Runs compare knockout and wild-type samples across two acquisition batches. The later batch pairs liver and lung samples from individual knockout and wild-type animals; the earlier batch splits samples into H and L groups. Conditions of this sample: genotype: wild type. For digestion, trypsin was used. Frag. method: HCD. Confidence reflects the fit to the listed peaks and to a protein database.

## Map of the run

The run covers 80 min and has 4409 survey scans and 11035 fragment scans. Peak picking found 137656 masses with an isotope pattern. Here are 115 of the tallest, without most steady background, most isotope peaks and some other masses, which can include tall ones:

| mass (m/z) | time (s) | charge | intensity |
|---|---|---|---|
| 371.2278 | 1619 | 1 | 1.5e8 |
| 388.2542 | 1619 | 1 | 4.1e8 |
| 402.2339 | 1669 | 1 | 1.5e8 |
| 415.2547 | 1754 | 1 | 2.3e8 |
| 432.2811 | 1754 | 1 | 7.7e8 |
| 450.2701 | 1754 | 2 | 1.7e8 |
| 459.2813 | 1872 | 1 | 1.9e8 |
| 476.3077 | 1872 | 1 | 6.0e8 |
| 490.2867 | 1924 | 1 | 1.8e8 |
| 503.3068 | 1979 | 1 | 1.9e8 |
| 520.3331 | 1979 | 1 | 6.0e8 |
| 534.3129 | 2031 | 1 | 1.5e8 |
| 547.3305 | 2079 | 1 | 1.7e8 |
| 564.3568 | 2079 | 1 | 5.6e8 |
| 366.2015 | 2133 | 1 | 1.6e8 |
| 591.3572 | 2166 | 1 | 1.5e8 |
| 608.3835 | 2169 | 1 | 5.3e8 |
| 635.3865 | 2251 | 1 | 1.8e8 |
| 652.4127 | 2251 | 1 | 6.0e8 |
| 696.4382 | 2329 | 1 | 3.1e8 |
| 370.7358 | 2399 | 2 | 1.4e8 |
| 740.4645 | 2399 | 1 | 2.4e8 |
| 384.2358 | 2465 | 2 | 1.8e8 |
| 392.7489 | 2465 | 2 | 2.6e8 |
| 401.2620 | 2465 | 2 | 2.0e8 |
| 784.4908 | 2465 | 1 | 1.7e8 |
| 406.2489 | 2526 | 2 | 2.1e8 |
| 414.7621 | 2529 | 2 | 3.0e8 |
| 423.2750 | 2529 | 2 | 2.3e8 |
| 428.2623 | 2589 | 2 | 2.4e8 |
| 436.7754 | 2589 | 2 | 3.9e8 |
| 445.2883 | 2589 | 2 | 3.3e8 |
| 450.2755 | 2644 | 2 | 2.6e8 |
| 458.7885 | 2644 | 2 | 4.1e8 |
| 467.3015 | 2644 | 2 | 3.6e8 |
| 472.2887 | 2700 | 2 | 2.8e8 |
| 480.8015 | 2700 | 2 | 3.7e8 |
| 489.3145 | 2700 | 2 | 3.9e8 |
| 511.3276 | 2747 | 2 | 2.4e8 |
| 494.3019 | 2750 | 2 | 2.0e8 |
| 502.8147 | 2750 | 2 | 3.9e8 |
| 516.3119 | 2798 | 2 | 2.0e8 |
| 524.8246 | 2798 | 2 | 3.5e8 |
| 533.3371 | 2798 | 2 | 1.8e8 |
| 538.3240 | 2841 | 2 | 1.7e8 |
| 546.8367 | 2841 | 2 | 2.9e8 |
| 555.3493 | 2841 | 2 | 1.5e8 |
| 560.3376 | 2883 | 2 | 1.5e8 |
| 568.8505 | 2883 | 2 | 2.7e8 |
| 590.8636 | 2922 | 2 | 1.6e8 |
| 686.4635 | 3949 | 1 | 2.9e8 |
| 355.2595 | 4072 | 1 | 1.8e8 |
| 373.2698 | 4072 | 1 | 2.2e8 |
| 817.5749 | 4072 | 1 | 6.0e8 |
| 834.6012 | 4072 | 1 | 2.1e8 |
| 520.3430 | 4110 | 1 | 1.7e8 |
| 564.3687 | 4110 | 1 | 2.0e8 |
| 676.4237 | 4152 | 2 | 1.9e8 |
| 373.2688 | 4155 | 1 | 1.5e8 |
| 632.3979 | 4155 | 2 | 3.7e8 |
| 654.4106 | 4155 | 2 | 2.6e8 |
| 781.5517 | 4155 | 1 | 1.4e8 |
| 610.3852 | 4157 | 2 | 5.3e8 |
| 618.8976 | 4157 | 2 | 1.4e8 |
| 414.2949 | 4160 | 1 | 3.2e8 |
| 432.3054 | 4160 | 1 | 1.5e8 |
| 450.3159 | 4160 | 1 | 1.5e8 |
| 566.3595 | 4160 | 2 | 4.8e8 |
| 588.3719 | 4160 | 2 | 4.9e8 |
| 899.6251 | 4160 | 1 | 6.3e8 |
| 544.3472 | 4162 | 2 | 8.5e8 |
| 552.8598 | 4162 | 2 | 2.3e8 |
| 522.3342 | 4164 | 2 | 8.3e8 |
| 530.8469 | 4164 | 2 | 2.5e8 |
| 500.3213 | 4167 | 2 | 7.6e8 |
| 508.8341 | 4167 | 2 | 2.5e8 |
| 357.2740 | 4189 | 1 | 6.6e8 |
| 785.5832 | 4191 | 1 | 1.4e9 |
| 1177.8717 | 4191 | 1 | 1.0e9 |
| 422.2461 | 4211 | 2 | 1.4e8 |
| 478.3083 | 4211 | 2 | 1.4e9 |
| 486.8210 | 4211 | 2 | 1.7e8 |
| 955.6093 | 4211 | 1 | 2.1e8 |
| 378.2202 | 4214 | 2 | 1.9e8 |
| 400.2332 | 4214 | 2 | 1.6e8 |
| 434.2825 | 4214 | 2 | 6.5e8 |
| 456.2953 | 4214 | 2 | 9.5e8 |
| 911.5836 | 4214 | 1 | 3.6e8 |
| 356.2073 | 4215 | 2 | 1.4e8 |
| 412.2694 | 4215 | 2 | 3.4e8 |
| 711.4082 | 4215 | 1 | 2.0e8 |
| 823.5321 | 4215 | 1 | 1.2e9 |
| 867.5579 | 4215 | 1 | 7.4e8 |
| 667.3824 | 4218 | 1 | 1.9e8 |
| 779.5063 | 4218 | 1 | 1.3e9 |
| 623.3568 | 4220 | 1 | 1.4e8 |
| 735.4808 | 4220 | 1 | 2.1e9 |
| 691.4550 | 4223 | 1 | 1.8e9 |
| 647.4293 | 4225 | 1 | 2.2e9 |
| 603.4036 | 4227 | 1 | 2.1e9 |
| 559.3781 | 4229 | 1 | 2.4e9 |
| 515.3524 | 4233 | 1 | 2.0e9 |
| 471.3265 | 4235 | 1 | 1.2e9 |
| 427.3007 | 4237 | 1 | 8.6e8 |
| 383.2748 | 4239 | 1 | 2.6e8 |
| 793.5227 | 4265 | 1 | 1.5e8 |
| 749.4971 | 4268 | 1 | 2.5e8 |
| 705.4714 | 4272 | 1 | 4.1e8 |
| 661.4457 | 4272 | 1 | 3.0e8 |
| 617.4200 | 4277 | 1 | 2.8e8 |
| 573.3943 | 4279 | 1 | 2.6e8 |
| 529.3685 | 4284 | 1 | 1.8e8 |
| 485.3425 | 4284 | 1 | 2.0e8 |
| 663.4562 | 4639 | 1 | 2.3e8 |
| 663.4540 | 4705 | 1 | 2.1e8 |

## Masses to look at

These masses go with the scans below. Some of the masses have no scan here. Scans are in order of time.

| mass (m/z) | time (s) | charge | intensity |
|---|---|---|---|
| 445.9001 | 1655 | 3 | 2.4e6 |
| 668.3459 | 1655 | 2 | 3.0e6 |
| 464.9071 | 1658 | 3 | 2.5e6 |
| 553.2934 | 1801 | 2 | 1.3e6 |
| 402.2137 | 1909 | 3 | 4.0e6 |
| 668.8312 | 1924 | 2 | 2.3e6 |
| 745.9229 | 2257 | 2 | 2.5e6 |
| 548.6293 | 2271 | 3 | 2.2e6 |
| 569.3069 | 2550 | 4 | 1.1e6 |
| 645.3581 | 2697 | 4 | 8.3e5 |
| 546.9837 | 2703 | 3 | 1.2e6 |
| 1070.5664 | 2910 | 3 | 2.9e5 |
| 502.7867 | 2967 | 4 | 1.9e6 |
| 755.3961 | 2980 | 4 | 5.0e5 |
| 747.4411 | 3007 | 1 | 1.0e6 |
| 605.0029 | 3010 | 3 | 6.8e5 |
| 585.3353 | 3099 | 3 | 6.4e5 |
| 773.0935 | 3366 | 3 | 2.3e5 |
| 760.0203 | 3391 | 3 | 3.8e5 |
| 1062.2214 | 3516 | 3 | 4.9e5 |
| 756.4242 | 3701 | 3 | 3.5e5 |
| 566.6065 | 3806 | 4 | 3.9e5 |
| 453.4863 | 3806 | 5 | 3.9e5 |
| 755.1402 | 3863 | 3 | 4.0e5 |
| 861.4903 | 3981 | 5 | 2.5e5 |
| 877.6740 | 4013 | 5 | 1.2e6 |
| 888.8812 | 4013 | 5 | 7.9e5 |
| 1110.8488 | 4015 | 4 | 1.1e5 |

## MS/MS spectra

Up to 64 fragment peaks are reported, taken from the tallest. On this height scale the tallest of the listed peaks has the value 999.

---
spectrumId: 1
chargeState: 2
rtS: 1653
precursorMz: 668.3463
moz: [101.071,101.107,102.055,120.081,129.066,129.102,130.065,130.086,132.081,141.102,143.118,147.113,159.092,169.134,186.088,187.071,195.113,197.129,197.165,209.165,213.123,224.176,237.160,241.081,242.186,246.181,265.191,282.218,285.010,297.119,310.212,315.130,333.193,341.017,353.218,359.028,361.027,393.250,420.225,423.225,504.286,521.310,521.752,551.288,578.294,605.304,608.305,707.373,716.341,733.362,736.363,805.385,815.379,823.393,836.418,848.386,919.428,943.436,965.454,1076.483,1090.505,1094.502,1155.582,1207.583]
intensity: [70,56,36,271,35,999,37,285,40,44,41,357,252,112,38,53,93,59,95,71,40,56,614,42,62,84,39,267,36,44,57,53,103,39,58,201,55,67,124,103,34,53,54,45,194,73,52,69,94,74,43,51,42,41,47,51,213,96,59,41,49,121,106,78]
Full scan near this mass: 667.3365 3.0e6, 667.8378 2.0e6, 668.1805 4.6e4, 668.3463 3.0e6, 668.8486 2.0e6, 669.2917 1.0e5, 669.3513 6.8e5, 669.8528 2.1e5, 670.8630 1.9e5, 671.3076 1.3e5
Best hit: KLEEEGEQFVK 0.99
Fragment matches:
* 101.071 = immonium Q
* 101.107 = a(1)
* 102.055 = immonium E
* 120.081 = immonium F
* 129.102 = y(1)-H2O
* 130.086 = y(1)-NH3
* 147.113 = y(1)
* 224.176 = b(2)-H2O
* 242.186 = b(2)
* 246.181 = y(2)
* 297.119 = GEQ-H2O internal
* 315.130 = GEQ internal
* 353.218 = b(3)-H2O
* 393.250 = y(3)
* 504.286 = y(4)-NH3
* 521.310 = y(4)
* 707.373 = y(6)
* 815.379 = b(7)
* 836.418 = y(7)
* 943.436 = b(8)
* 965.454 = y(8)
* 1076.483 = y(9)-H2O
* 1090.505 = b(9)
* 1094.502 = y(9)
* 1207.583 = y(10)

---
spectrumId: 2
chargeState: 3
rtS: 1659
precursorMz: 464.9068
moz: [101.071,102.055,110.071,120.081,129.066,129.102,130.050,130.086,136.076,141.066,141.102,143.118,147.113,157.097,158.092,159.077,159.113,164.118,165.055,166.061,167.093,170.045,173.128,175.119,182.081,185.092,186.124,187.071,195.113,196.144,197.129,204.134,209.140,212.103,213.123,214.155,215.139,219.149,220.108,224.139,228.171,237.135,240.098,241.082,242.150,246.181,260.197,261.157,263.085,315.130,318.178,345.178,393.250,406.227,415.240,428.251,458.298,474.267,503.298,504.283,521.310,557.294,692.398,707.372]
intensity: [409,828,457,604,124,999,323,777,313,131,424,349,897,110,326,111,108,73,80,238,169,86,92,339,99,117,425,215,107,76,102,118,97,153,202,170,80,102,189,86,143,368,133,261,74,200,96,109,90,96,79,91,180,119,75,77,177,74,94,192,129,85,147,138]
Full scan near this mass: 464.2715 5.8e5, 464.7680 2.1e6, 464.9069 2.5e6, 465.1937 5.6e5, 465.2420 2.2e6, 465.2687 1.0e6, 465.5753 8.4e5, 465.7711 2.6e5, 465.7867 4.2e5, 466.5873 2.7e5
Compared with scan 1, this peptide measures about 57.02 Da heavier. The peaks in common include scan 1's y(1), y(2), y(3), y(4) and y(6).
Best hit: [Carbamidomethyl]-KLEEEGEQFVK 0.75 or something else 0.25
Fragment matches:
* 101.071 = immonium Q
* 102.055 = immonium E
* 120.081 = immonium F
* 129.102 = y(1)-H2O
* 130.086 = y(1)-NH3
* 141.102 = b(2)-H2O^2
* 147.113 = y(1)
* 186.124 = b(1)
* 197.129 = y(3)^2
* 228.171 = y(2)-H2O
* 246.181 = y(2)
* 261.157 = y(4)^2
* 315.130 = GEQ internal
* 393.250 = y(3)
* 428.251 = b(3)
* 503.298 = y(4)-H2O
* 504.283 = y(4)-NH3
* 521.310 = y(4)
* 557.294 = b(4)
* 707.372 = y(6)

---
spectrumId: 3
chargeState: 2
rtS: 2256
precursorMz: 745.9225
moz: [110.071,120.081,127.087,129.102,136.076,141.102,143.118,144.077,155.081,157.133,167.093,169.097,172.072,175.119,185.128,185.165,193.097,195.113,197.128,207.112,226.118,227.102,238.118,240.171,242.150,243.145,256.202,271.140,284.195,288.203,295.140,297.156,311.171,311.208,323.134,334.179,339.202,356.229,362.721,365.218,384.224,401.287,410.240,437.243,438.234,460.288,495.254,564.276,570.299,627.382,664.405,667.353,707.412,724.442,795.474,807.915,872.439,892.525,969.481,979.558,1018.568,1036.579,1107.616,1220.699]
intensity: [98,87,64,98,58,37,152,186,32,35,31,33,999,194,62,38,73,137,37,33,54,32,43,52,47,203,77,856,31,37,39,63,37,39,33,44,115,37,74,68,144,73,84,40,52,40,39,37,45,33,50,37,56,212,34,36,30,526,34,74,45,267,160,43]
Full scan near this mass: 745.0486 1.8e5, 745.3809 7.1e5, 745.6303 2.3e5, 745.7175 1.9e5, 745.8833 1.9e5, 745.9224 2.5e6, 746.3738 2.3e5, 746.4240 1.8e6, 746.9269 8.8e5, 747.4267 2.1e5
Best hit: [Carbamidomethyl]-GGVIAGSPAPPELIR 0.70 or something else 0.30
Fragment matches:
* 141.102 = PA-CO internal
* 144.077 = a(2)
* 157.133 = IA-CO internal
* 169.097 = PA internal
* 172.072 = b(2)
* 175.119 = y(1)
* 185.128 = IA internal
* 195.113 = PP internal
* 227.102 = PE internal
* 242.150 = IAG internal
* 243.145 = a(3)
* 271.140 = b(3)
* 284.195 = VIA internal
* 288.203 = y(2)
* 356.229 = a(4)
* 384.224 = b(4)
* 401.287 = y(3)
* 627.382 = y(5)
* 707.412 = y(6)-NH3
* 724.442 = y(6)
* 795.474 = y(7)
* 892.525 = y(8)
* 979.558 = y(9)
* 1018.568 = y(10)-H2O
* 1036.579 = y(10)
* 1107.616 = y(11)
* 1220.699 = y(12)

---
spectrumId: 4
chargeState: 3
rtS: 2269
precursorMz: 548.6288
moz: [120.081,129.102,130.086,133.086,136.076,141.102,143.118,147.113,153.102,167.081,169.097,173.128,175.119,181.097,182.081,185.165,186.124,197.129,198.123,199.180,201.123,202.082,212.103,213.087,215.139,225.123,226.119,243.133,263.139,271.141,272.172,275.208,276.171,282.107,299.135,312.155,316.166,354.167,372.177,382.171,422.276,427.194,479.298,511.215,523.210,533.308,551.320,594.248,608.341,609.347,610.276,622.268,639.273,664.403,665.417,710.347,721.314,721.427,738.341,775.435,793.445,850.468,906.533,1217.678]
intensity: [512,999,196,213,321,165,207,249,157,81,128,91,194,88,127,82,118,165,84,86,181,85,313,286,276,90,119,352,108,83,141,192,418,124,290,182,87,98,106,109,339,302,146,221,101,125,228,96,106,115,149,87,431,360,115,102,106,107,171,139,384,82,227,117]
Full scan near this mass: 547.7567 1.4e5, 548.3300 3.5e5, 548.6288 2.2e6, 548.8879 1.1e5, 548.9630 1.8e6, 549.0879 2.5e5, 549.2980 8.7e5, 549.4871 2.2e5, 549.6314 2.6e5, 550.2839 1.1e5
Best hit: [Carbamidomethyl]-APNSPDVLEIEFKK 0.70 or something else 0.30
Fragment matches:
* 120.081 = immonium F
* 129.102 = y(1)-H2O
* 130.086 = y(1)-NH3
* 147.113 = y(1)
* 198.123 = a(2)
* 226.119 = b(2)
* 275.208 = y(2)
* 299.135 = PNS internal
* 312.155 = PDV internal
* 354.167 = EIE-H2O internal
* 372.177 = EIE internal
* 422.276 = y(3)
* 427.194 = b(4)
* 511.215 = PNSPD internal
* 533.308 = y(4)-H2O
* 551.320 = y(4)
* 609.347 = y(10)^2
* 639.273 = b(6)
* 664.403 = y(5)
* 710.347 = a(7)
* 721.314 = b(7)-NH3
* 738.341 = b(7)
* 775.435 = y(6)-H2O
* 793.445 = y(6)
* 906.533 = y(7)
* 1217.678 = y(10)

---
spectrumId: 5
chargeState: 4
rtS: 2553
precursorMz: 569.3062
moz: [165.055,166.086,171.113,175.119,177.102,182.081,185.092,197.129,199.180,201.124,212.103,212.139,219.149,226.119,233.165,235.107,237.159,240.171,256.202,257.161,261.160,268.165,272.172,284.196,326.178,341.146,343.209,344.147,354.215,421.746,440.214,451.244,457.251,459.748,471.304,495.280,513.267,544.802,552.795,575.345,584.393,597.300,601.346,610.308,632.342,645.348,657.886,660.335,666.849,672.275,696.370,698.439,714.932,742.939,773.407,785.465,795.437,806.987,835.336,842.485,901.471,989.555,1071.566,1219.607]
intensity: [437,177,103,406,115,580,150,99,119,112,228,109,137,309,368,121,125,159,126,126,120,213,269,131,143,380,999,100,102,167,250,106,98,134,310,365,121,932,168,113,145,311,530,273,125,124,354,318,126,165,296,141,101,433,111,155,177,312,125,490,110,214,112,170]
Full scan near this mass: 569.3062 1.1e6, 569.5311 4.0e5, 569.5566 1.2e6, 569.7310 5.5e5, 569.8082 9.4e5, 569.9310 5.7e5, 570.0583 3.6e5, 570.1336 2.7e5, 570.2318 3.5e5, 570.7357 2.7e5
Best hit: unknown

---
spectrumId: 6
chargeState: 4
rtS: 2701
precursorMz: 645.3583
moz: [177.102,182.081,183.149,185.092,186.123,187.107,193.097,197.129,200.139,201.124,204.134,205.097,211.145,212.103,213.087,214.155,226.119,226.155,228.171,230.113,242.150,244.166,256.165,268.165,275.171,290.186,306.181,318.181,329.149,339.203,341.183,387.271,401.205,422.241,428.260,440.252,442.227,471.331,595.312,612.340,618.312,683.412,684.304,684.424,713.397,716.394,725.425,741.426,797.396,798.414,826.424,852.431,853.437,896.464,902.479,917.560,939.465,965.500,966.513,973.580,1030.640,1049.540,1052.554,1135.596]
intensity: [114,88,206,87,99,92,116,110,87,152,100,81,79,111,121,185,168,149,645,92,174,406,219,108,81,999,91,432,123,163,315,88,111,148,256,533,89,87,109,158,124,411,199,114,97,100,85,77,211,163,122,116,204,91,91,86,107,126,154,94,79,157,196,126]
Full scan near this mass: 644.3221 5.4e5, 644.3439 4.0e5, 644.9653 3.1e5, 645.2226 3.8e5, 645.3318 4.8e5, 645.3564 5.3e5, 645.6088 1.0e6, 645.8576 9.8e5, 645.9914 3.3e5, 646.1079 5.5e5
Best hit: [Carbamidomethyl]-VVLNDGHFIPALGFGTTVPDKVPK 0.35 or something else 0.65
Fragment matches:
* 226.155 = y(2)-H2O
* 228.171 = a(2)
* 244.166 = y(2)
* 256.165 = b(2)
* 471.331 = y(4)
* 683.412 = y(6)
* 939.465 = b(8)
* 1052.554 = b(9)

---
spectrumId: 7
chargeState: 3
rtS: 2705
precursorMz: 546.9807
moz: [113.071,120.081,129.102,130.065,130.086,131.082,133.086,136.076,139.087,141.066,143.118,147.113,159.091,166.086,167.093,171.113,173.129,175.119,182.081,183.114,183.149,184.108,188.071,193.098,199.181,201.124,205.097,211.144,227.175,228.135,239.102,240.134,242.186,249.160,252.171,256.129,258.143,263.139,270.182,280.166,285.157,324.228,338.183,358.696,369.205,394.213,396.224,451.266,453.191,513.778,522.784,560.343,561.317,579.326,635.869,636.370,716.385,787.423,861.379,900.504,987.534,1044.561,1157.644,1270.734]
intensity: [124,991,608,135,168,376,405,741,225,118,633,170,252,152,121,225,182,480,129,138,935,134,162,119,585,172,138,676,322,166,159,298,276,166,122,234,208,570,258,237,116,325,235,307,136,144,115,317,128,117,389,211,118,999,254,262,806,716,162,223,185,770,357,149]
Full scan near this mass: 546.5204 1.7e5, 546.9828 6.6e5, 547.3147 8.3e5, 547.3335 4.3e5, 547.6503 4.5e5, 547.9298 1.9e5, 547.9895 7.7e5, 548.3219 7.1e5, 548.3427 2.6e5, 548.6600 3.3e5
Best hit: [Carbamidomethyl]-TPILLGSLAHQIYR 0.60 or something else 0.40
Fragment matches:
* 131.082 = a(1)
* 136.076 = immonium Y
* 143.118 = LG-CO internal
* 171.113 = LG internal
* 173.129 = SL-CO internal
* 175.119 = y(1)
* 183.114 = SL-H2O internal
* 183.149 = PI-CO internal
* 199.181 = IL-CO internal
* 201.124 = SL internal
* 211.144 = PI internal
* 227.175 = IL internal
* 228.135 = a(2)
* 240.134 = LGS-H2O internal
* 256.129 = b(2)
* 258.143 = LGS internal
* 324.228 = PIL internal
* 338.183 = y(2)
* 358.696 = y(5)^2
* 394.213 = y(6)^2
* 451.266 = y(3)
* 513.778 = y(9)-H2O^2
* 522.784 = y(9)^2
* 561.317 = y(4)-H2O
* 579.326 = y(4)
* 635.869 = y(11)^2
* 636.370 = y(11)^2 iso1
* 716.385 = y(5)
* 787.423 = y(6)
* 900.504 = y(7)
* 987.534 = y(8)
* 1044.561 = y(9)
* 1157.644 = y(10)
* 1270.734 = y(11)

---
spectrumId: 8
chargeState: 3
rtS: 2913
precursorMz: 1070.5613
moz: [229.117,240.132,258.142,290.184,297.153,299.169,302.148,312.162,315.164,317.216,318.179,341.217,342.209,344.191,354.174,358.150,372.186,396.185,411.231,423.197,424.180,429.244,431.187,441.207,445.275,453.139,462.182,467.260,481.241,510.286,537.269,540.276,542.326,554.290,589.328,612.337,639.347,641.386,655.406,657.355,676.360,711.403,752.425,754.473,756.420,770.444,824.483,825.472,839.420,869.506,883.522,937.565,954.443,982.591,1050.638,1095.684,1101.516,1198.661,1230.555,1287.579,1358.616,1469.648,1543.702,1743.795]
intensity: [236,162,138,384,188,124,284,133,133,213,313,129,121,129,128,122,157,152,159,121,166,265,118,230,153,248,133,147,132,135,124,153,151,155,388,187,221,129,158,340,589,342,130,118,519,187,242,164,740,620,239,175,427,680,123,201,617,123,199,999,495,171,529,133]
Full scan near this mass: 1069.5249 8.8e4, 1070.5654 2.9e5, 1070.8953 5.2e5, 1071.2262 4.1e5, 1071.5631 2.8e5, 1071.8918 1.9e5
Best hit: VEVSK[Glutaryl]VLILGSGGLSIGQAGEFDYSGSQAVK 0.90
Fragment matches:
* 229.117 = b(2)
* 258.142 = y(5)-NH3^2
* 299.169 = IGQ internal
* 315.164 = LGSG internal
* 317.216 = y(3)
* 445.275 = y(4)
* 589.328 = y(6)
* 676.360 = y(7)
* 756.420 = b(6)
* 825.472 = b(16)-NH3^2
* 839.420 = y(8)
* 869.506 = b(7)
* 954.443 = y(9)
* 982.591 = b(8)
* 1101.516 = y(10)
* 1230.555 = y(11)
* 1287.579 = y(12)
* 1358.616 = y(13)
* 1469.648 = y(14)-NH3
* 1543.702 = y(15)
* 1743.795 = y(17)

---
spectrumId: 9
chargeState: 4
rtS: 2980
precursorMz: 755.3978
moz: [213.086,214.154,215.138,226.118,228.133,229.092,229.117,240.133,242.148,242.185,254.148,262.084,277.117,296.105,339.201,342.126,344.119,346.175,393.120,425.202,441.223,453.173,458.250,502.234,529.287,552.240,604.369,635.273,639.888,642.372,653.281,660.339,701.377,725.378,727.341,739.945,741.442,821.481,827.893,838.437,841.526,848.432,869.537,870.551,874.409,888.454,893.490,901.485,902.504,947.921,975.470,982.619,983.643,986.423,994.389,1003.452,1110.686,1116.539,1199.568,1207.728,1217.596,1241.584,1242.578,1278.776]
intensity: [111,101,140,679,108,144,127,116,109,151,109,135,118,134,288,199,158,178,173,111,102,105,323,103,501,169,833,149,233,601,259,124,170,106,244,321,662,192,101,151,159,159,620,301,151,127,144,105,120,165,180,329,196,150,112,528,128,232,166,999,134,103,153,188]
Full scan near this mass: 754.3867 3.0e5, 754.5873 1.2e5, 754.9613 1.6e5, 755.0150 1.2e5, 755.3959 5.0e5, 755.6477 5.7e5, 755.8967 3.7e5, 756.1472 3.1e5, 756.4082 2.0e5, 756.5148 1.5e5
Best hit: [Carbamidomethyl]-GNDQVRFELTC[Carbamidomethyl]YSLAPQIKVIAPWR 0.60 or something else 0.40
Fragment matches:
* 214.154 = QI-CO internal
* 215.138 = LT internal
* 226.118 = PQ internal
* 228.133 = QV internal
* 229.092 = b(2)
* 242.148 = QI internal
* 242.185 = IK internal
* 262.084 = TC[Carbamidomethyl] internal
* 277.117 = FE internal
* 339.201 = PQI internal
* 344.119 = b(3)
* 441.223 = y(3)-NH3
* 458.250 = y(3)
* 502.234 = b(8)^2
* 529.287 = y(4)
* 604.369 = y(10)^2
* 639.888 = y(11)^2
* 642.372 = y(5)
* 727.341 = b(6)
* 739.945 = y(13)^2
* 741.442 = y(6)
* 821.481 = y(14)^2
* 869.537 = y(7)
* 874.409 = b(7)
* 901.485 = y(15)^2
* 975.470 = a(8)
* 982.619 = y(8)
* 986.423 = b(8)-NH3
* 1003.452 = b(8)
* 1110.686 = y(9)
* 1116.539 = b(9)
* 1199.568 = b(10)-H2O
* 1207.728 = y(10)
* 1217.596 = b(10)
* 1278.776 = y(11)

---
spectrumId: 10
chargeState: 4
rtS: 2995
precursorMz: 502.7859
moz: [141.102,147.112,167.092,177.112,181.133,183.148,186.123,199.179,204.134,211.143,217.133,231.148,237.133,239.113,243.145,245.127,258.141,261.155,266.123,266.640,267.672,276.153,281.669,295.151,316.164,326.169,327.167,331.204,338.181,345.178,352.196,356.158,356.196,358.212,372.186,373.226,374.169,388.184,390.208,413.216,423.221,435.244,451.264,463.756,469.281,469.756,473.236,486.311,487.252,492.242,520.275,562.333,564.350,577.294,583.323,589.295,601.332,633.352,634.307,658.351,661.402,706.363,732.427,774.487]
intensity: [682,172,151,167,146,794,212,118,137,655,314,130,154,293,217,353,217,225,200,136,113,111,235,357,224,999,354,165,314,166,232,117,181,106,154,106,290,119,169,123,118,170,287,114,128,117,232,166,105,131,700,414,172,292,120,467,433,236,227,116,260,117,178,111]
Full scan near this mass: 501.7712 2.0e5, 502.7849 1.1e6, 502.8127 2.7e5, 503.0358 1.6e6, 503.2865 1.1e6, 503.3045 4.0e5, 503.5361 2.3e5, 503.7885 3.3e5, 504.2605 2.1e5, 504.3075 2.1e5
Best hit: none found

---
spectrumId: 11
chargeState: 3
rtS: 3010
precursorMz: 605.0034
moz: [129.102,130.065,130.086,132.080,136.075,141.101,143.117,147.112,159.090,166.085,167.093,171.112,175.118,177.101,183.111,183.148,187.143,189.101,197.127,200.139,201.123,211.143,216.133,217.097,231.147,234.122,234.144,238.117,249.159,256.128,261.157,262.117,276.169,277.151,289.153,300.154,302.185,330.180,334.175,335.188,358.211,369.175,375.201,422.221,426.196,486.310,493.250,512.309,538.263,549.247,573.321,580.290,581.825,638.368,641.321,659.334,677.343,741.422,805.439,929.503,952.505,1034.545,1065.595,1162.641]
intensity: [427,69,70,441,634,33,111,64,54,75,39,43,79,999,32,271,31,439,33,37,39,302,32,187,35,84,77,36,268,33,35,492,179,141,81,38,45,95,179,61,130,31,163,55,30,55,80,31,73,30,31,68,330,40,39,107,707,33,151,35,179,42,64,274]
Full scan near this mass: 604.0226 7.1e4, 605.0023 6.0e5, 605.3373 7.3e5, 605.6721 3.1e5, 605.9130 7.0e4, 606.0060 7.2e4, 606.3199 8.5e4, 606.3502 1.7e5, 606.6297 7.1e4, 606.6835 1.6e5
Best hit: [Carbamidomethyl]-FGLYLPLFKPSASTSK 0.70 or something else 0.30
Fragment matches:
* 129.102 = y(1)-H2O
* 130.086 = y(1)-NH3
* 136.075 = immonium Y
* 143.117 = GL-CO internal
* 147.112 = y(1)
* 171.112 = GL internal
* 177.101 = a(1)
* 183.148 = LP-CO internal
* 211.143 = LP internal
* 216.133 = y(2)-H2O
* 234.122 = a(2)
* 234.144 = y(2)
* 238.117 = PSA-H2O internal
* 249.159 = LY-CO internal
* 256.128 = PSA internal
* 261.157 = LF internal
* 262.117 = b(2)
* 276.169 = FK internal
* 277.151 = LY internal
* 334.175 = GLY internal
* 335.188 = y(3)
* 358.211 = PLF internal
* 375.201 = b(3)
* 422.221 = y(4)
* 538.263 = b(4)
* 580.290 = y(6)
* 581.825 = y(11)^2
* 638.368 = y(12)^2
* 659.334 = y(7)-H2O
* 677.343 = y(7)
* 805.439 = y(8)
* 952.505 = y(9)
* 1065.595 = y(10)
* 1162.641 = y(11)

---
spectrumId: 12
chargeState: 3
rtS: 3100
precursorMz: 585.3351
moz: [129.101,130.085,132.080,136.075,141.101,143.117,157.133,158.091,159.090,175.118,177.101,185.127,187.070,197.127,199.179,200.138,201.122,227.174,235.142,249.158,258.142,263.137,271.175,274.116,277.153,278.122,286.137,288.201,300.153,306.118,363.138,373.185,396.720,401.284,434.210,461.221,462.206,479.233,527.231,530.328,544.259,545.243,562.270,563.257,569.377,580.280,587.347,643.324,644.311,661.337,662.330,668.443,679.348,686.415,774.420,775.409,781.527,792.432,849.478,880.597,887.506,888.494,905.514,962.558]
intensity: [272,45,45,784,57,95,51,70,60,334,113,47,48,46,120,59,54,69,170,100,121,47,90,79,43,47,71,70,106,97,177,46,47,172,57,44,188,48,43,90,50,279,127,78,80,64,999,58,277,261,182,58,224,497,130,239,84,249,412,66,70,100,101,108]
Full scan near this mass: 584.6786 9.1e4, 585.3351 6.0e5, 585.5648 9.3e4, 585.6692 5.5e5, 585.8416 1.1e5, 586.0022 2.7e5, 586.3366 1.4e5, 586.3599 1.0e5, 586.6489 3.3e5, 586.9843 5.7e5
Best hit: QH[Carbamidomethyl]GVTVILYVGEILR 0.55 or [Carbamidomethyl]-QHGVTVILYVGEILR 0.15 or something else 0.30
Positional isomers that this scan does not fully resolve.
Fragment matches, taking the likeliest candidate:
* 136.075 = immonium Y
* 158.091 = y(1)-NH3
* 175.118 = y(1)
* 187.070 = GE internal
* 199.179 = IL-CO internal
* 201.122 = VT internal
* 227.174 = IL internal
* 235.142 = YV-CO internal
* 249.158 = LY-CO internal
* 258.142 = GVT internal
* 263.137 = YV internal
* 271.175 = y(2)-NH3
* 277.153 = LY internal
* 286.137 = VGE internal
* 288.201 = y(2)
* 300.153 = GEI internal
* 306.118 = b(2)-NH3
* 363.138 = b(3)-NH3
* 396.720 = b(7)^2
* 401.284 = y(3)
* 461.221 = b(4)-H2O
* 462.206 = b(4)-NH3
* 479.233 = b(4)
* 530.328 = y(4)
* 562.270 = b(5)-H2O
* 563.257 = b(5)-NH3
* 580.280 = b(5)
* 587.347 = y(5)
* 661.337 = b(6)-H2O
* 679.348 = b(6)
* 686.415 = y(6)
* 774.420 = b(7)-H2O
* 775.409 = b(7)-NH3
* 792.432 = b(7)
* 849.478 = y(7)
* 887.506 = b(8)-H2O
* 888.494 = b(8)-NH3
* 905.514 = b(8)
* 962.558 = y(8)

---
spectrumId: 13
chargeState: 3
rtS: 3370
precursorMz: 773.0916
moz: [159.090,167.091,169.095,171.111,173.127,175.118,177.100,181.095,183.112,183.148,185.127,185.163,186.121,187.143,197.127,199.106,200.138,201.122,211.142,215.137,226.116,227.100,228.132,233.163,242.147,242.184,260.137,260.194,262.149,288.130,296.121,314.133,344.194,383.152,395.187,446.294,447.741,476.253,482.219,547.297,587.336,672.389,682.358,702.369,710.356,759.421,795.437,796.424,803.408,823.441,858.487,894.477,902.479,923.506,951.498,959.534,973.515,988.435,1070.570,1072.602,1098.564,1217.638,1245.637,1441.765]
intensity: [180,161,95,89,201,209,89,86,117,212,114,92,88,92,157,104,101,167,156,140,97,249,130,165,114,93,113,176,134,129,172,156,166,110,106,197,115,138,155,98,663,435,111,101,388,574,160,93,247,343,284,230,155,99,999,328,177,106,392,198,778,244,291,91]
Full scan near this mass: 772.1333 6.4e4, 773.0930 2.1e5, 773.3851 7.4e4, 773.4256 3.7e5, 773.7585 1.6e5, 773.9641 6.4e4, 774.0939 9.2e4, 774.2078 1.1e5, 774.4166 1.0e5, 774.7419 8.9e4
Best hit: [Carbamidomethyl]-ARVYYIAGFFLTVSPESVLK 0.50 or something else 0.50
Fragment matches:
* 173.127 = TV-CO internal
* 183.112 = TV-H2O internal
* 185.127 = IA internal
* 199.106 = PE-CO internal
* 201.122 = TV internal
* 215.137 = y(4)-NH3^2
* 227.100 = PE internal
* 242.147 = IAG internal
* 242.184 = y(2)-H2O
* 260.194 = y(2)
* 296.121 = SPE-H2O internal
* 314.133 = SPE internal
* 446.294 = y(4)
* 447.741 = b(7)^2
* 476.253 = b(8)^2
* 547.297 = b(4)
* 672.389 = y(6)
* 682.358 = a(5)
* 710.356 = b(5)
* 759.421 = y(7)
* 795.437 = y(15)-H2O^2
* 823.441 = b(6)
* 858.487 = y(8)
* 894.477 = b(7)
* 923.506 = a(8)
* 951.498 = b(8)
* 959.534 = y(9)
* 1070.570 = a(9)
* 1098.564 = b(9)
* 1217.638 = a(10)
* 1245.637 = b(10)
* 1441.765 = b(12)-H2O

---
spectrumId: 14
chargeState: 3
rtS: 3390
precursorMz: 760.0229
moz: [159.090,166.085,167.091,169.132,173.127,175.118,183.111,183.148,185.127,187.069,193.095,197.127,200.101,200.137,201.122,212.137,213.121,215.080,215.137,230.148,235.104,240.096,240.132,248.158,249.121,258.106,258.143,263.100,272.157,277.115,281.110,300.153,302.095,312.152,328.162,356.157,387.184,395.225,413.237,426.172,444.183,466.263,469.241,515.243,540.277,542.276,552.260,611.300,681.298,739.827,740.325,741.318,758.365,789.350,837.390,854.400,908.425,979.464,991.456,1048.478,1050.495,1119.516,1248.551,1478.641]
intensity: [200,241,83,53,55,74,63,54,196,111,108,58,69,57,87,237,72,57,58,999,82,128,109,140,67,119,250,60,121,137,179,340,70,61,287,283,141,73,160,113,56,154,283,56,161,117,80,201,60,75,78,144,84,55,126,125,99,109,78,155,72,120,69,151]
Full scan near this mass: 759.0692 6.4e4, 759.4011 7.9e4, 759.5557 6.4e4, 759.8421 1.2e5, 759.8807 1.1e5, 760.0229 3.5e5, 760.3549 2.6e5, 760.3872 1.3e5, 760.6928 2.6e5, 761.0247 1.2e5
Best hit: [Carbamidomethyl]-SLEQWVTEEAGHLC[Carbamidomethyl]DAFTK 0.75 or something else 0.25
Fragment matches:
* 159.090 = immonium W
* 230.148 = a(2)
* 240.096 = EAG-H2O internal
* 240.132 = b(2)-H2O
* 248.158 = y(2)
* 258.106 = EAG internal
* 258.143 = b(2)
* 387.184 = b(3)
* 395.225 = y(3)
* 426.172 = EQW-H2O internal
* 444.183 = EQW internal
* 466.263 = y(4)
* 515.243 = b(4)
* 739.827 = y(13)^2
* 740.325 = y(13)^2 iso1
* 741.318 = y(6)
* 854.400 = y(7)
* 991.456 = y(8)
* 1048.478 = y(9)
* 1119.516 = y(10)
* 1248.551 = y(11)
* 1478.641 = y(13)

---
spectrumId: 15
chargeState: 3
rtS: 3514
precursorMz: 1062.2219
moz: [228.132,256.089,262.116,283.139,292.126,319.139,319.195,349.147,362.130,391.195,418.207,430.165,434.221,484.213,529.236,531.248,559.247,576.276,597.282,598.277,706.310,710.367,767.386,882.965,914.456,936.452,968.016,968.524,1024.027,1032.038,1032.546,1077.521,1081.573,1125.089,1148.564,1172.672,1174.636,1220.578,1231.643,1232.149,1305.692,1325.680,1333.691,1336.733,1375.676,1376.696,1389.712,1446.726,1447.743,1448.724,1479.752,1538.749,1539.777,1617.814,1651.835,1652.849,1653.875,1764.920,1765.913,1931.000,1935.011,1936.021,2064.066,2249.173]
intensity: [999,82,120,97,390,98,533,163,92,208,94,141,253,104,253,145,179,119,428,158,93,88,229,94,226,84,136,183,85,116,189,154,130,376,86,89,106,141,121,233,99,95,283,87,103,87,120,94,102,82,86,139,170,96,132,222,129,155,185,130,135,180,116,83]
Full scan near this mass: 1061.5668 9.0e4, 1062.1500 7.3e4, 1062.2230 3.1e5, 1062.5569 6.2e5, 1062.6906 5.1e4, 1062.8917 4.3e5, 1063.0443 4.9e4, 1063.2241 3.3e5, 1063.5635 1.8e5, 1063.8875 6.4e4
Best hit: [Carbamidomethyl]-GLYQGFNVSVQGIIIYRAAYFGIYDTAK 0.65 or something else 0.35
Fragment matches:
* 228.132 = b(2)
* 262.116 = FN internal
* 292.126 = YQ internal
* 319.139 = GFN internal
* 319.195 = y(3)
* 349.147 = YQG internal
* 391.195 = b(3)
* 418.207 = GFNV internal
* 434.221 = y(4)
* 559.247 = b(5)-NH3
* 576.276 = b(5)
* 597.282 = y(5)
* 706.310 = b(6)-NH3
* 710.367 = y(6)
* 767.386 = y(7)
* 882.965 = y(15)^2
* 914.456 = y(8)
* 936.452 = b(8)
* 968.016 = y(17)^2
* 968.524 = y(17)^2 iso1
* 1032.038 = y(18)^2
* 1032.546 = y(18)^2 iso1
* 1077.521 = y(9)
* 1081.573 = y(19)^2
* 1125.089 = y(20)^2
* 1148.564 = y(10)
* 1174.636 = y(21)^2
* 1231.643 = y(22)^2
* 1232.149 = y(22)^2 iso1
* 1333.691 = y(24)^2
* 1375.676 = y(12)
* 1538.749 = y(13)
* 1651.835 = y(14)
* 1652.849 = y(14) iso1
* 1764.920 = y(15)
* 1765.913 = y(15) iso1
* 1935.011 = y(17)
* 1936.021 = y(17) iso1
* 2249.173 = y(20)

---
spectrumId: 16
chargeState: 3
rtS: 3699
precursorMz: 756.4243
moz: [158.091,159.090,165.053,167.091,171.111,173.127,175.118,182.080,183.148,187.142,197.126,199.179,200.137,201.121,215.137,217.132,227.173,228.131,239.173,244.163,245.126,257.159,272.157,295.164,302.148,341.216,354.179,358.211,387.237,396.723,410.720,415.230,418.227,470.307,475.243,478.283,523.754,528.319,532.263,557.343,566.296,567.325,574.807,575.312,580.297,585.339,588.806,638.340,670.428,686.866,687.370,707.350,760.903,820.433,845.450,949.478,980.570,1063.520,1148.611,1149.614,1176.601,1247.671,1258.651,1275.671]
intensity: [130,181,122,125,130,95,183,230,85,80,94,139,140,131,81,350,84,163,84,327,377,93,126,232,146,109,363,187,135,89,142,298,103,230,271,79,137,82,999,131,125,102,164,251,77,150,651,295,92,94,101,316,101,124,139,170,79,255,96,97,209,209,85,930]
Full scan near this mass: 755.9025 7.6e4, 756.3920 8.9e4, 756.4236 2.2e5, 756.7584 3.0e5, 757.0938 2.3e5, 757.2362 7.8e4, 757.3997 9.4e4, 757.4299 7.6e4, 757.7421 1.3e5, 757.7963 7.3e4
Best hit: RAHLNDLENIVPFLGIGLLY 0.99
Fragment matches:
* 171.111 = LG internal
* 182.080 = y(1)
* 197.126 = VP internal
* 199.179 = LL-CO internal
* 200.137 = LN-CO internal
* 217.132 = PF-CO internal
* 227.173 = LL internal
* 228.131 = LN internal
* 245.126 = PF internal
* 295.164 = y(2)
* 341.216 = LGIG internal
* 354.179 = b(6)^2
* 358.211 = PFL internal
* 410.720 = b(7)^2
* 415.230 = PFLG internal
* 475.243 = b(8)^2
* 478.283 = b(4)
* 523.754 = b(9)-NH3^2
* 532.263 = b(9)^2
* 580.297 = b(10)-NH3^2
* 588.806 = b(10)^2
* 638.340 = b(11)^2
* 686.866 = b(12)^2
* 687.370 = b(12)^2 iso1
* 707.350 = b(6)
* 820.433 = b(7)
* 845.450 = b(15)^2
* 949.478 = b(8)
* 1063.520 = b(9)
* 1148.611 = a(10)
* 1149.614 = a(10) iso1
* 1176.601 = b(10)
* 1247.671 = a(11)
* 1258.651 = b(11)-NH3
* 1275.671 = b(11)

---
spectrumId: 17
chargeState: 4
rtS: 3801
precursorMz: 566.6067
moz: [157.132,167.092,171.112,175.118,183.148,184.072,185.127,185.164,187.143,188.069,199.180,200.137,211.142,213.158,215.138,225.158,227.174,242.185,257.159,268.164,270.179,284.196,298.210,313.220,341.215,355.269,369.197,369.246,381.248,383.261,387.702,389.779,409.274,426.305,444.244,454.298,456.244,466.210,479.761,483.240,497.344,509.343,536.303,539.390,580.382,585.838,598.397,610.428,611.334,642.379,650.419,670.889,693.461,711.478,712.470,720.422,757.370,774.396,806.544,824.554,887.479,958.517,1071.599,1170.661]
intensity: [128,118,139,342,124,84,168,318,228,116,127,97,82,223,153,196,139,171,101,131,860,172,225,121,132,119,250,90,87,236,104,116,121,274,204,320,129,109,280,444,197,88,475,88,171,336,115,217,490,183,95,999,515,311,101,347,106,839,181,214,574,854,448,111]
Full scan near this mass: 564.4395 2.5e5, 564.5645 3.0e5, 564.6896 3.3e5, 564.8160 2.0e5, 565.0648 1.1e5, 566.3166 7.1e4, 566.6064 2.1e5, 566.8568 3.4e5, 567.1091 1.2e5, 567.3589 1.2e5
Best hit: AKLLALTLVGLVLALYKNH[Carbamidomethyl]R 0.90
Fragment matches:
* 157.132 = LA-CO internal
* 171.112 = GL internal
* 175.118 = y(1)
* 185.127 = LA internal
* 185.164 = LV-CO internal
* 187.143 = LT-CO internal
* 199.180 = LL-CO internal
* 200.137 = b(2)
* 213.158 = LV internal
* 215.138 = LT internal
* 227.174 = LL internal
* 242.185 = KL internal
* 270.179 = LVG internal
* 284.196 = VLA internal
* 298.210 = LLA internal
* 313.220 = b(3)
* 355.269 = KLL internal
* 369.197 = y(2)
* 369.246 = VGLV internal
* 383.261 = LVGL internal
* 387.702 = y(5)^2
* 409.274 = b(4)-NH3
* 426.305 = b(4)
* 444.244 = y(6)^2
* 466.210 = y(3)-NH3
* 479.761 = y(7)^2
* 483.240 = y(3)
* 497.344 = b(5)
* 536.303 = y(8)^2
* 585.838 = y(9)^2
* 610.428 = b(6)
* 611.334 = y(4)
* 642.379 = y(10)^2
* 670.889 = y(11)^2
* 693.461 = b(7)-H2O
* 711.478 = b(7)
* 720.422 = y(12)^2
* 757.370 = y(5)-NH3
* 774.396 = y(5)
* 806.544 = b(8)-H2O
* 824.554 = b(8)
* 887.479 = y(6)
* 958.517 = y(7)
* 1071.599 = y(8)
* 1170.661 = y(9)

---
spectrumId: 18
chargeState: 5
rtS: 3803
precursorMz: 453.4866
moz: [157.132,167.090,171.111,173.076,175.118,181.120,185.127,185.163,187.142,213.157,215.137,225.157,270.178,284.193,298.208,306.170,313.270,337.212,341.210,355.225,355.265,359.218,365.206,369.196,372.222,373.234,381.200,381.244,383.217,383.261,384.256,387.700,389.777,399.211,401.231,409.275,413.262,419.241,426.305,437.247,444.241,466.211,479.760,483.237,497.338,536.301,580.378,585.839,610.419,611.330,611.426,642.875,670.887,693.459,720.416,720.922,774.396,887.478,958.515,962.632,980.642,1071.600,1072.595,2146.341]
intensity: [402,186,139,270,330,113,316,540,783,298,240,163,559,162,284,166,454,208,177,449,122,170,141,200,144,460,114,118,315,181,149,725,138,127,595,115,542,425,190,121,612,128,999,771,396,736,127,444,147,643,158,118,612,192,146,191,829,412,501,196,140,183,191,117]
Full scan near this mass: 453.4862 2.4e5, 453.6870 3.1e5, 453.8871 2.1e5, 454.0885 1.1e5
Same neutral mass as scan 17, in a different charge state and at about the same time. The peaks in common include that scan's y(6)^2, y(7), y(7)^2, y(8), y(8)^2, y(9)^2, y(11)^2 and y(12)^2.
Best hit: AKLLALTLVGLVLALYKNH[Carbamidomethyl]R 0.90
Fragment matches:
* 157.132 = LA-CO internal
* 171.111 = GL internal
* 175.118 = y(1)
* 185.127 = LA internal
* 185.163 = LV-CO internal
* 187.142 = LT-CO internal
* 213.157 = LV internal
* 215.137 = LT internal
* 270.178 = LVG internal
* 284.193 = VLA internal
* 298.208 = LLA internal
* 306.170 = y(4)^2
* 355.265 = KLL internal
* 369.196 = y(2)
* 383.261 = LVGL internal
* 387.700 = y(5)^2
* 409.275 = b(4)-NH3
* 426.305 = b(4)
* 444.241 = y(6)^2
* 466.211 = y(3)-NH3
* 479.760 = y(7)^2
* 483.237 = y(3)
* 497.338 = b(5)
* 536.301 = y(8)^2
* 585.839 = y(9)^2
* 610.419 = b(6)
* 611.330 = y(4)
* 670.887 = y(11)^2
* 693.459 = b(7)-H2O
* 720.416 = y(12)^2
* 720.922 = y(12)^2 iso1
* 774.396 = y(5)
* 887.478 = y(6)
* 958.515 = y(7)
* 962.632 = b(10)-H2O
* 980.642 = b(10)
* 1071.600 = y(8)
* 1072.595 = y(8) iso1

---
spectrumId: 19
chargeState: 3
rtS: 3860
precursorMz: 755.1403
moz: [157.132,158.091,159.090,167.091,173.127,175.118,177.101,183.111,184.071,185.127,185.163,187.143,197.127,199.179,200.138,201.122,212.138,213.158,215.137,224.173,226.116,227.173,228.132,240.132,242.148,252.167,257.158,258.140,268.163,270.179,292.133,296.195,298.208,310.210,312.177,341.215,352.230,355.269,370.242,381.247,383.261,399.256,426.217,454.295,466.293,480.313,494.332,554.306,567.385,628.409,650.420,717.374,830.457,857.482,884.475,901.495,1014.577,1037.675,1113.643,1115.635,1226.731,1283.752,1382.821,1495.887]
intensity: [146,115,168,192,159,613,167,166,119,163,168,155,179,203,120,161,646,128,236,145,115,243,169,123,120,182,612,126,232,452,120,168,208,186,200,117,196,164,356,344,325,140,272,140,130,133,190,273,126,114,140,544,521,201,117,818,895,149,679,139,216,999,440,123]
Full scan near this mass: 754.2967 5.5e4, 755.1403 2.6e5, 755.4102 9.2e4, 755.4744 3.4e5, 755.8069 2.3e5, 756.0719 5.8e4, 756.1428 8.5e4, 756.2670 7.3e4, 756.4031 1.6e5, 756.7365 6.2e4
Best hit: [Carbamidomethyl]-AKLLALTLVGLVLALYKNHR 0.75 or something else 0.25
Fragment matches:
* 157.132 = LA-CO internal
* 158.091 = y(1)-NH3
* 175.118 = y(1)
* 185.127 = LA internal
* 185.163 = LV-CO internal
* 187.143 = LT-CO internal
* 197.127 = LT-H2O internal
* 199.179 = LL-CO internal
* 213.158 = LV internal
* 215.137 = LT internal
* 227.173 = LL internal
* 240.132 = b(2)-NH3
* 257.158 = b(2)
* 270.179 = LVG internal
* 298.208 = LLA internal
* 312.177 = y(2)
* 352.230 = b(3)-H2O
* 355.269 = KLL internal
* 370.242 = b(3)
* 383.261 = LVGL internal
* 399.256 = LALT internal
* 426.217 = y(3)
* 466.293 = b(4)-NH3
* 554.306 = y(4)
* 650.420 = b(6)-NH3
* 717.374 = y(5)
* 830.457 = y(6)
* 884.475 = y(7)-NH3
* 901.495 = y(7)
* 1014.577 = y(8)
* 1037.675 = b(10)
* 1113.643 = y(9)
* 1226.731 = y(10)
* 1283.752 = y(11)
* 1382.821 = y(12)
* 1495.887 = y(13)

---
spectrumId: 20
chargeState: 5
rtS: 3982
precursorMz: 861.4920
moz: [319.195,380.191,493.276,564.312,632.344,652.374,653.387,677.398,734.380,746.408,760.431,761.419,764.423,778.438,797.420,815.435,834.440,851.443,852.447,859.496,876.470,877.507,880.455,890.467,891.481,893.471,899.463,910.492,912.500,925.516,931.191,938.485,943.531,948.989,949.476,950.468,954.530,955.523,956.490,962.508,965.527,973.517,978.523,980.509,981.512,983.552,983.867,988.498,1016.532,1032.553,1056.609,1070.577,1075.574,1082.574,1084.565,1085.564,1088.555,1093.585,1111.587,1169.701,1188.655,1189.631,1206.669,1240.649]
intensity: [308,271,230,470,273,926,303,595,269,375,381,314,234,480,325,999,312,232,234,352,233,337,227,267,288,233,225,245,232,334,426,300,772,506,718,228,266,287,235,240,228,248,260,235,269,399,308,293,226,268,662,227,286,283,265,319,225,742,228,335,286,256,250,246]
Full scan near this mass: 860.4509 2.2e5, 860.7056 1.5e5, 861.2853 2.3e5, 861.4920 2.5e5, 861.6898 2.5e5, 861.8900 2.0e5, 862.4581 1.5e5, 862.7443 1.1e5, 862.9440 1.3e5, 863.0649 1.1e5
Best hit: LEHLAITVTDLFSAGTETTSTTLRYAILLLLKYPHVTAK with an M+2 precursor 0.45 or LEHLAITVTDLFSAGTETTSTTLRYALLLLLKYPHVTAK with an M+2 precursor 0.45
The I/L forms fit the peaks equally well.
Fragment matches, taking the likeliest candidate:
* 319.195 = y(3)
* 380.191 = b(3)
* 493.276 = b(4)
* 564.312 = b(5)
* 652.374 = y(6)
* 677.398 = b(6)
* 760.431 = b(7)-H2O
* 778.438 = b(7)
* 797.420 = y(7)-H2O
* 815.435 = y(7)
* 859.496 = b(8)-H2O
* 877.507 = b(8)
* 925.516 = y(8)-H2O
* 943.531 = y(8)
* 950.468 = b(18)^2
* 954.530 = y(26)^3
* 983.552 = y(27)^3
* 1032.553 = y(28)^3
* 1056.609 = y(9)
* 1075.574 = b(10)-H2O
* 1082.574 = b(30)^3
* 1093.585 = b(10)
* 1169.701 = y(10)
* 1188.655 = b(11)-H2O
* 1206.669 = b(11)

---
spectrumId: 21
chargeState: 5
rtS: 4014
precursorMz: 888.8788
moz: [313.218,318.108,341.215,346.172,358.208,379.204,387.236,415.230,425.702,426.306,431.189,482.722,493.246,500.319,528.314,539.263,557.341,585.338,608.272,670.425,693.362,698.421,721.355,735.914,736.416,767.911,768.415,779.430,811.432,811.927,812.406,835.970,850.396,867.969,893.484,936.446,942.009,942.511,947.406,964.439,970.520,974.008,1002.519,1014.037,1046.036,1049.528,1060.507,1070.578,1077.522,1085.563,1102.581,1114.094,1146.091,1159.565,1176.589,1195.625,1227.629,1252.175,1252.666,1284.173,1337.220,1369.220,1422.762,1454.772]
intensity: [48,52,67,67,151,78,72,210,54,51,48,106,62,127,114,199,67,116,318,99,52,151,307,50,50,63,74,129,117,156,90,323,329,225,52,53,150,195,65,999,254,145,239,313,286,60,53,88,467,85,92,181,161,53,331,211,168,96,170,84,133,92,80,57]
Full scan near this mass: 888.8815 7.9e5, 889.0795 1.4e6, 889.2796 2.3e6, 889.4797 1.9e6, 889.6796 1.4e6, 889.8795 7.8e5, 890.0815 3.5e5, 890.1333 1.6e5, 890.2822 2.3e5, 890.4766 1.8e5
Best hit: [Carbamidomethyl]-AHLNDLENIVPFLGIGLLYSLSGPDLSTALM[Oxidation]HFRIFVGAR 0.65 or AH[Carbamidomethyl]LNDLENIVPFLGIGLLYSLSGPDLSTALM[Oxidation]HFRIFVGAR 0.05 or something else 0.30
Positional isomers that this scan does not fully resolve.
Fragment matches, taking the likeliest candidate:
* 341.215 = LGIG internal
* 358.208 = PFL internal
* 379.204 = b(3)
* 415.230 = PFLG internal
* 425.702 = b(7)^2
* 482.722 = b(8)^2
* 493.246 = b(4)
* 528.314 = PFLGI internal
* 539.263 = b(9)^2
* 585.338 = PFLGIG internal
* 608.272 = b(5)
* 693.362 = a(6)
* 721.355 = b(6)
* 735.914 = y(13)-CH4SO^2
* 736.416 = y(13)-CH4SO^2 iso1
* 767.911 = y(13)^2
* 768.415 = y(13)^2 iso1
* 779.430 = y(14)-CH4SO^2
* 811.432 = y(14)^2
* 811.927 = y(14)^2 iso1
* 835.970 = y(15)-CH4SO^2
* 850.396 = b(7)
* 867.969 = y(15)^2
* 936.446 = a(8)
* 942.009 = y(17)-CH4SO^2
* 942.511 = y(17)-CH4SO^2 iso1
* 947.406 = b(8)-NH3
* 964.439 = b(8)
* 970.520 = y(18)-CH4SO^2
* 974.008 = y(17)^2
* 1002.519 = y(18)^2
* 1014.037 = y(19)-CH4SO^2
* 1046.036 = y(19)^2
* 1049.528 = a(9)
* 1060.507 = b(9)-NH3
* 1070.578 = y(20)-CH4SO^2
* 1077.522 = b(9)
* 1102.581 = y(20)^2
* 1114.094 = y(21)-CH4SO^2
* 1146.091 = y(21)^2
* 1159.565 = b(10)-NH3
* 1176.589 = b(10)
* 1195.625 = y(22)-CH4SO^2
* 1227.629 = y(22)^2
* 1284.173 = y(23)^2
* 1337.220 = y(25)-CH4SO^2
* 1369.220 = y(25)^2

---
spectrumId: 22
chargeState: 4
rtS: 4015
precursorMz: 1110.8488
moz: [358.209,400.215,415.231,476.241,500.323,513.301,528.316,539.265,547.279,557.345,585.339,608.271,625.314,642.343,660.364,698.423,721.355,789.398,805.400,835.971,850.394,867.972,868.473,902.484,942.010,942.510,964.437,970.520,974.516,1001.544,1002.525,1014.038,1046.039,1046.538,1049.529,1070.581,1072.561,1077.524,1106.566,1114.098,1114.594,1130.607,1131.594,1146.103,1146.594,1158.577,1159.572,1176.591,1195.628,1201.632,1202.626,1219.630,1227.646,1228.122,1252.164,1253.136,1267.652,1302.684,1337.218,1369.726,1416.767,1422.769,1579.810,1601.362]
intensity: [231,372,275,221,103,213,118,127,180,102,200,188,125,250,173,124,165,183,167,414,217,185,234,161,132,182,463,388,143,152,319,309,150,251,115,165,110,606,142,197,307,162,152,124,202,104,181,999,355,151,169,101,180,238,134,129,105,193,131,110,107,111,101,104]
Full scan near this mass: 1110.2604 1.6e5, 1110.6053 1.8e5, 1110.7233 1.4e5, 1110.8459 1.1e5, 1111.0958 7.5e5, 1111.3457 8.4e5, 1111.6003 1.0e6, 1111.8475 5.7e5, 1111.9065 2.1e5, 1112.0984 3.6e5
Best hit: AH[Carbamidomethyl]LNDLENIVPFLGIGLLYSLSGPDLSTALM[Oxidation]HFRIFVGAR 0.20 or [Carbamidomethyl]-AHLNDLENIVPFLGIGLLYSLSGPDLSTALM[Oxidation]HFRIFVGAR 0.05 or something else 0.75
Positional isomers that this scan does not fully resolve.
Fragment matches, taking the likeliest candidate:
* 358.209 = PFL internal
* 415.231 = PFLG internal
* 528.316 = PFLGI internal
* 539.265 = b(9)^2
* 585.339 = PFLGIG internal
* 608.271 = b(5)
* 721.355 = b(6)
* 835.971 = y(15)-CH4SO^2
* 850.394 = b(7)
* 867.972 = y(15)^2
* 868.473 = y(15)^2 iso1
* 964.437 = b(8)
* 970.520 = y(18)-CH4SO^2
* 1002.525 = y(18)^2
* 1014.038 = y(19)-CH4SO^2
* 1046.039 = y(19)^2
* 1046.538 = y(19)^2 iso1
* 1049.529 = a(9)
* 1077.524 = b(9)
* 1106.566 = precursor-NH3^4
* 1114.098 = y(21)-CH4SO^2
* 1114.594 = y(21)-CH4SO^2 iso1
* 1146.103 = y(21)^2
* 1158.577 = b(10)-H2O
* 1159.572 = b(10)-NH3
* 1176.591 = b(10)
* 1195.628 = y(22)-CH4SO^2
* 1227.646 = y(22)^2
* 1416.767 = y(12)-NH3
* 1422.769 = b(39)^3

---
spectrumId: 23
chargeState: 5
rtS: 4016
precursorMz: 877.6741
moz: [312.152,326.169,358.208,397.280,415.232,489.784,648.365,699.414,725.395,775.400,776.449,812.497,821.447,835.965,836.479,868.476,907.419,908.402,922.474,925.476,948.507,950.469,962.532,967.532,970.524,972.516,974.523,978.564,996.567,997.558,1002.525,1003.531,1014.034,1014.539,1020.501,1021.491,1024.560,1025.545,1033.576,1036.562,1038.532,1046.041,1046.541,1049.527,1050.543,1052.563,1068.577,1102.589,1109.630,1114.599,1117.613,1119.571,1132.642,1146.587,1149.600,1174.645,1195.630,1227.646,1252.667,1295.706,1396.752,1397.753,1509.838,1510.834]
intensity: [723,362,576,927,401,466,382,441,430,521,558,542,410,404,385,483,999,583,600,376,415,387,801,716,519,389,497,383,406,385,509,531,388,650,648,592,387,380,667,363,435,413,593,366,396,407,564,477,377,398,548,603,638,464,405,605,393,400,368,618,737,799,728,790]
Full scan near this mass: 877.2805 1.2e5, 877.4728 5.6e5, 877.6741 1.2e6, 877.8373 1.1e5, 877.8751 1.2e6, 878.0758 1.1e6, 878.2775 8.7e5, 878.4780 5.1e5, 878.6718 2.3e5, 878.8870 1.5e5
Best hit: AHLNDLENIVPFLGIGLLYSLSGPDLSTALM[Oxidation]HFRIFVGAR with an M+1 precursor 0.45 or AHLNDLENIVPFLGIGLLYSLSGP[Oxidation]DLSTALMHFRIFVGAR with an M+1 precursor 0.10 or something else 0.45
Positional isomers that this scan does not fully resolve.
Fragment matches, taking the likeliest candidate:
* 907.419 = b(8)
* 925.476 = y(16)^2
* 970.524 = y(18)-CH4SO^2
* 1002.525 = y(18)^2
* 1020.501 = b(9)
* 1046.041 = y(19)^2
* 1046.541 = y(19)^2 iso1
* 1102.589 = y(20)^2
* 1119.571 = b(10)
* 1195.630 = y(22)-CH4SO^2
* 1227.646 = y(22)^2
* 1510.834 = y(28)^2

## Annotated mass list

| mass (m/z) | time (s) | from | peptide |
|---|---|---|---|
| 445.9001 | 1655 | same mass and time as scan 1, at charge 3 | KLEEEGEQFVK |
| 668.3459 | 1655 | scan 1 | KLEEEGEQFVK |
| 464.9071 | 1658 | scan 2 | [Carbamidomethyl]-KLEEEGEQFVK (uncertain) |
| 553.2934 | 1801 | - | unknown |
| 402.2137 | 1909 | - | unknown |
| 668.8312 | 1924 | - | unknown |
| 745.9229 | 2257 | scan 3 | [Carbamidomethyl]-GGVIAGSPAPPELIR (uncertain) |
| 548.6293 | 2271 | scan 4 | [Carbamidomethyl]-APNSPDVLEIEFKK (uncertain) |
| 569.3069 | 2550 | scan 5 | unknown |
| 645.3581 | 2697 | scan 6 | [Carbamidomethyl]-VVLNDGHFIPALGFGTTVPDKVPK (only a guess) |
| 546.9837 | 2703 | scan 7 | [Carbamidomethyl]-TPILLGSLAHQIYR (uncertain) |
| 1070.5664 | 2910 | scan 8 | VEVSK[Glutaryl]VLILGSGGLSIGQAGEFDYSGSQAVK |
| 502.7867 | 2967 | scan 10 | unknown |
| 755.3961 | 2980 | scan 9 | [Carbamidomethyl]-GNDQVRFELTC[Carbamidomethyl]YSLAPQIKVIAPWR (uncertain) |
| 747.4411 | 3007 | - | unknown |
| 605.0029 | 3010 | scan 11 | [Carbamidomethyl]-FGLYLPLFKPSASTSK (uncertain) |
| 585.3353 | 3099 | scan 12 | QH[Carbamidomethyl]GVTVILYVGEILR (uncertain) |
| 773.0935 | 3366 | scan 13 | [Carbamidomethyl]-ARVYYIAGFFLTVSPESVLK (uncertain) |
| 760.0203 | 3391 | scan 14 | [Carbamidomethyl]-SLEQWVTEEAGHLC[Carbamidomethyl]DAFTK (uncertain) |
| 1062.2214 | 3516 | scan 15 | [Carbamidomethyl]-GLYQGFNVSVQGIIIYRAAYFGIYDTAK (uncertain) |
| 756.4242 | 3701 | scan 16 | RAHLNDLENIVPFLGIGLLY |
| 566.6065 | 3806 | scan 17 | AKLLALTLVGLVLALYKNH[Carbamidomethyl]R |
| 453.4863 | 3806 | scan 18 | AKLLALTLVGLVLALYKNH[Carbamidomethyl]R |
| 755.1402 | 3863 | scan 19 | [Carbamidomethyl]-AKLLALTLVGLVLALYKNHR (uncertain) |
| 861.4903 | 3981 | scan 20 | LEHLAITVTDLFSAGTETTSTTLRYAILLLLKYPHVTAK with an M+2 precursor (I or L uncertain) |
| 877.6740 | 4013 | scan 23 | AHLNDLENIVPFLGIGLLYSLSGPDLSTALM[Oxidation]HFRIFVGAR with an M+1 precursor (only a guess) |
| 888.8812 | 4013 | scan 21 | [Carbamidomethyl]-AHLNDLENIVPFLGIGLLYSLSGPDLSTALM[Oxidation]HFRIFVGAR (uncertain) |
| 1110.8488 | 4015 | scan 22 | AH[Carbamidomethyl]LNDLENIVPFLGIGLLYSLSGPDLSTALM[Oxidation]HFRIFVGAR (only a guess) |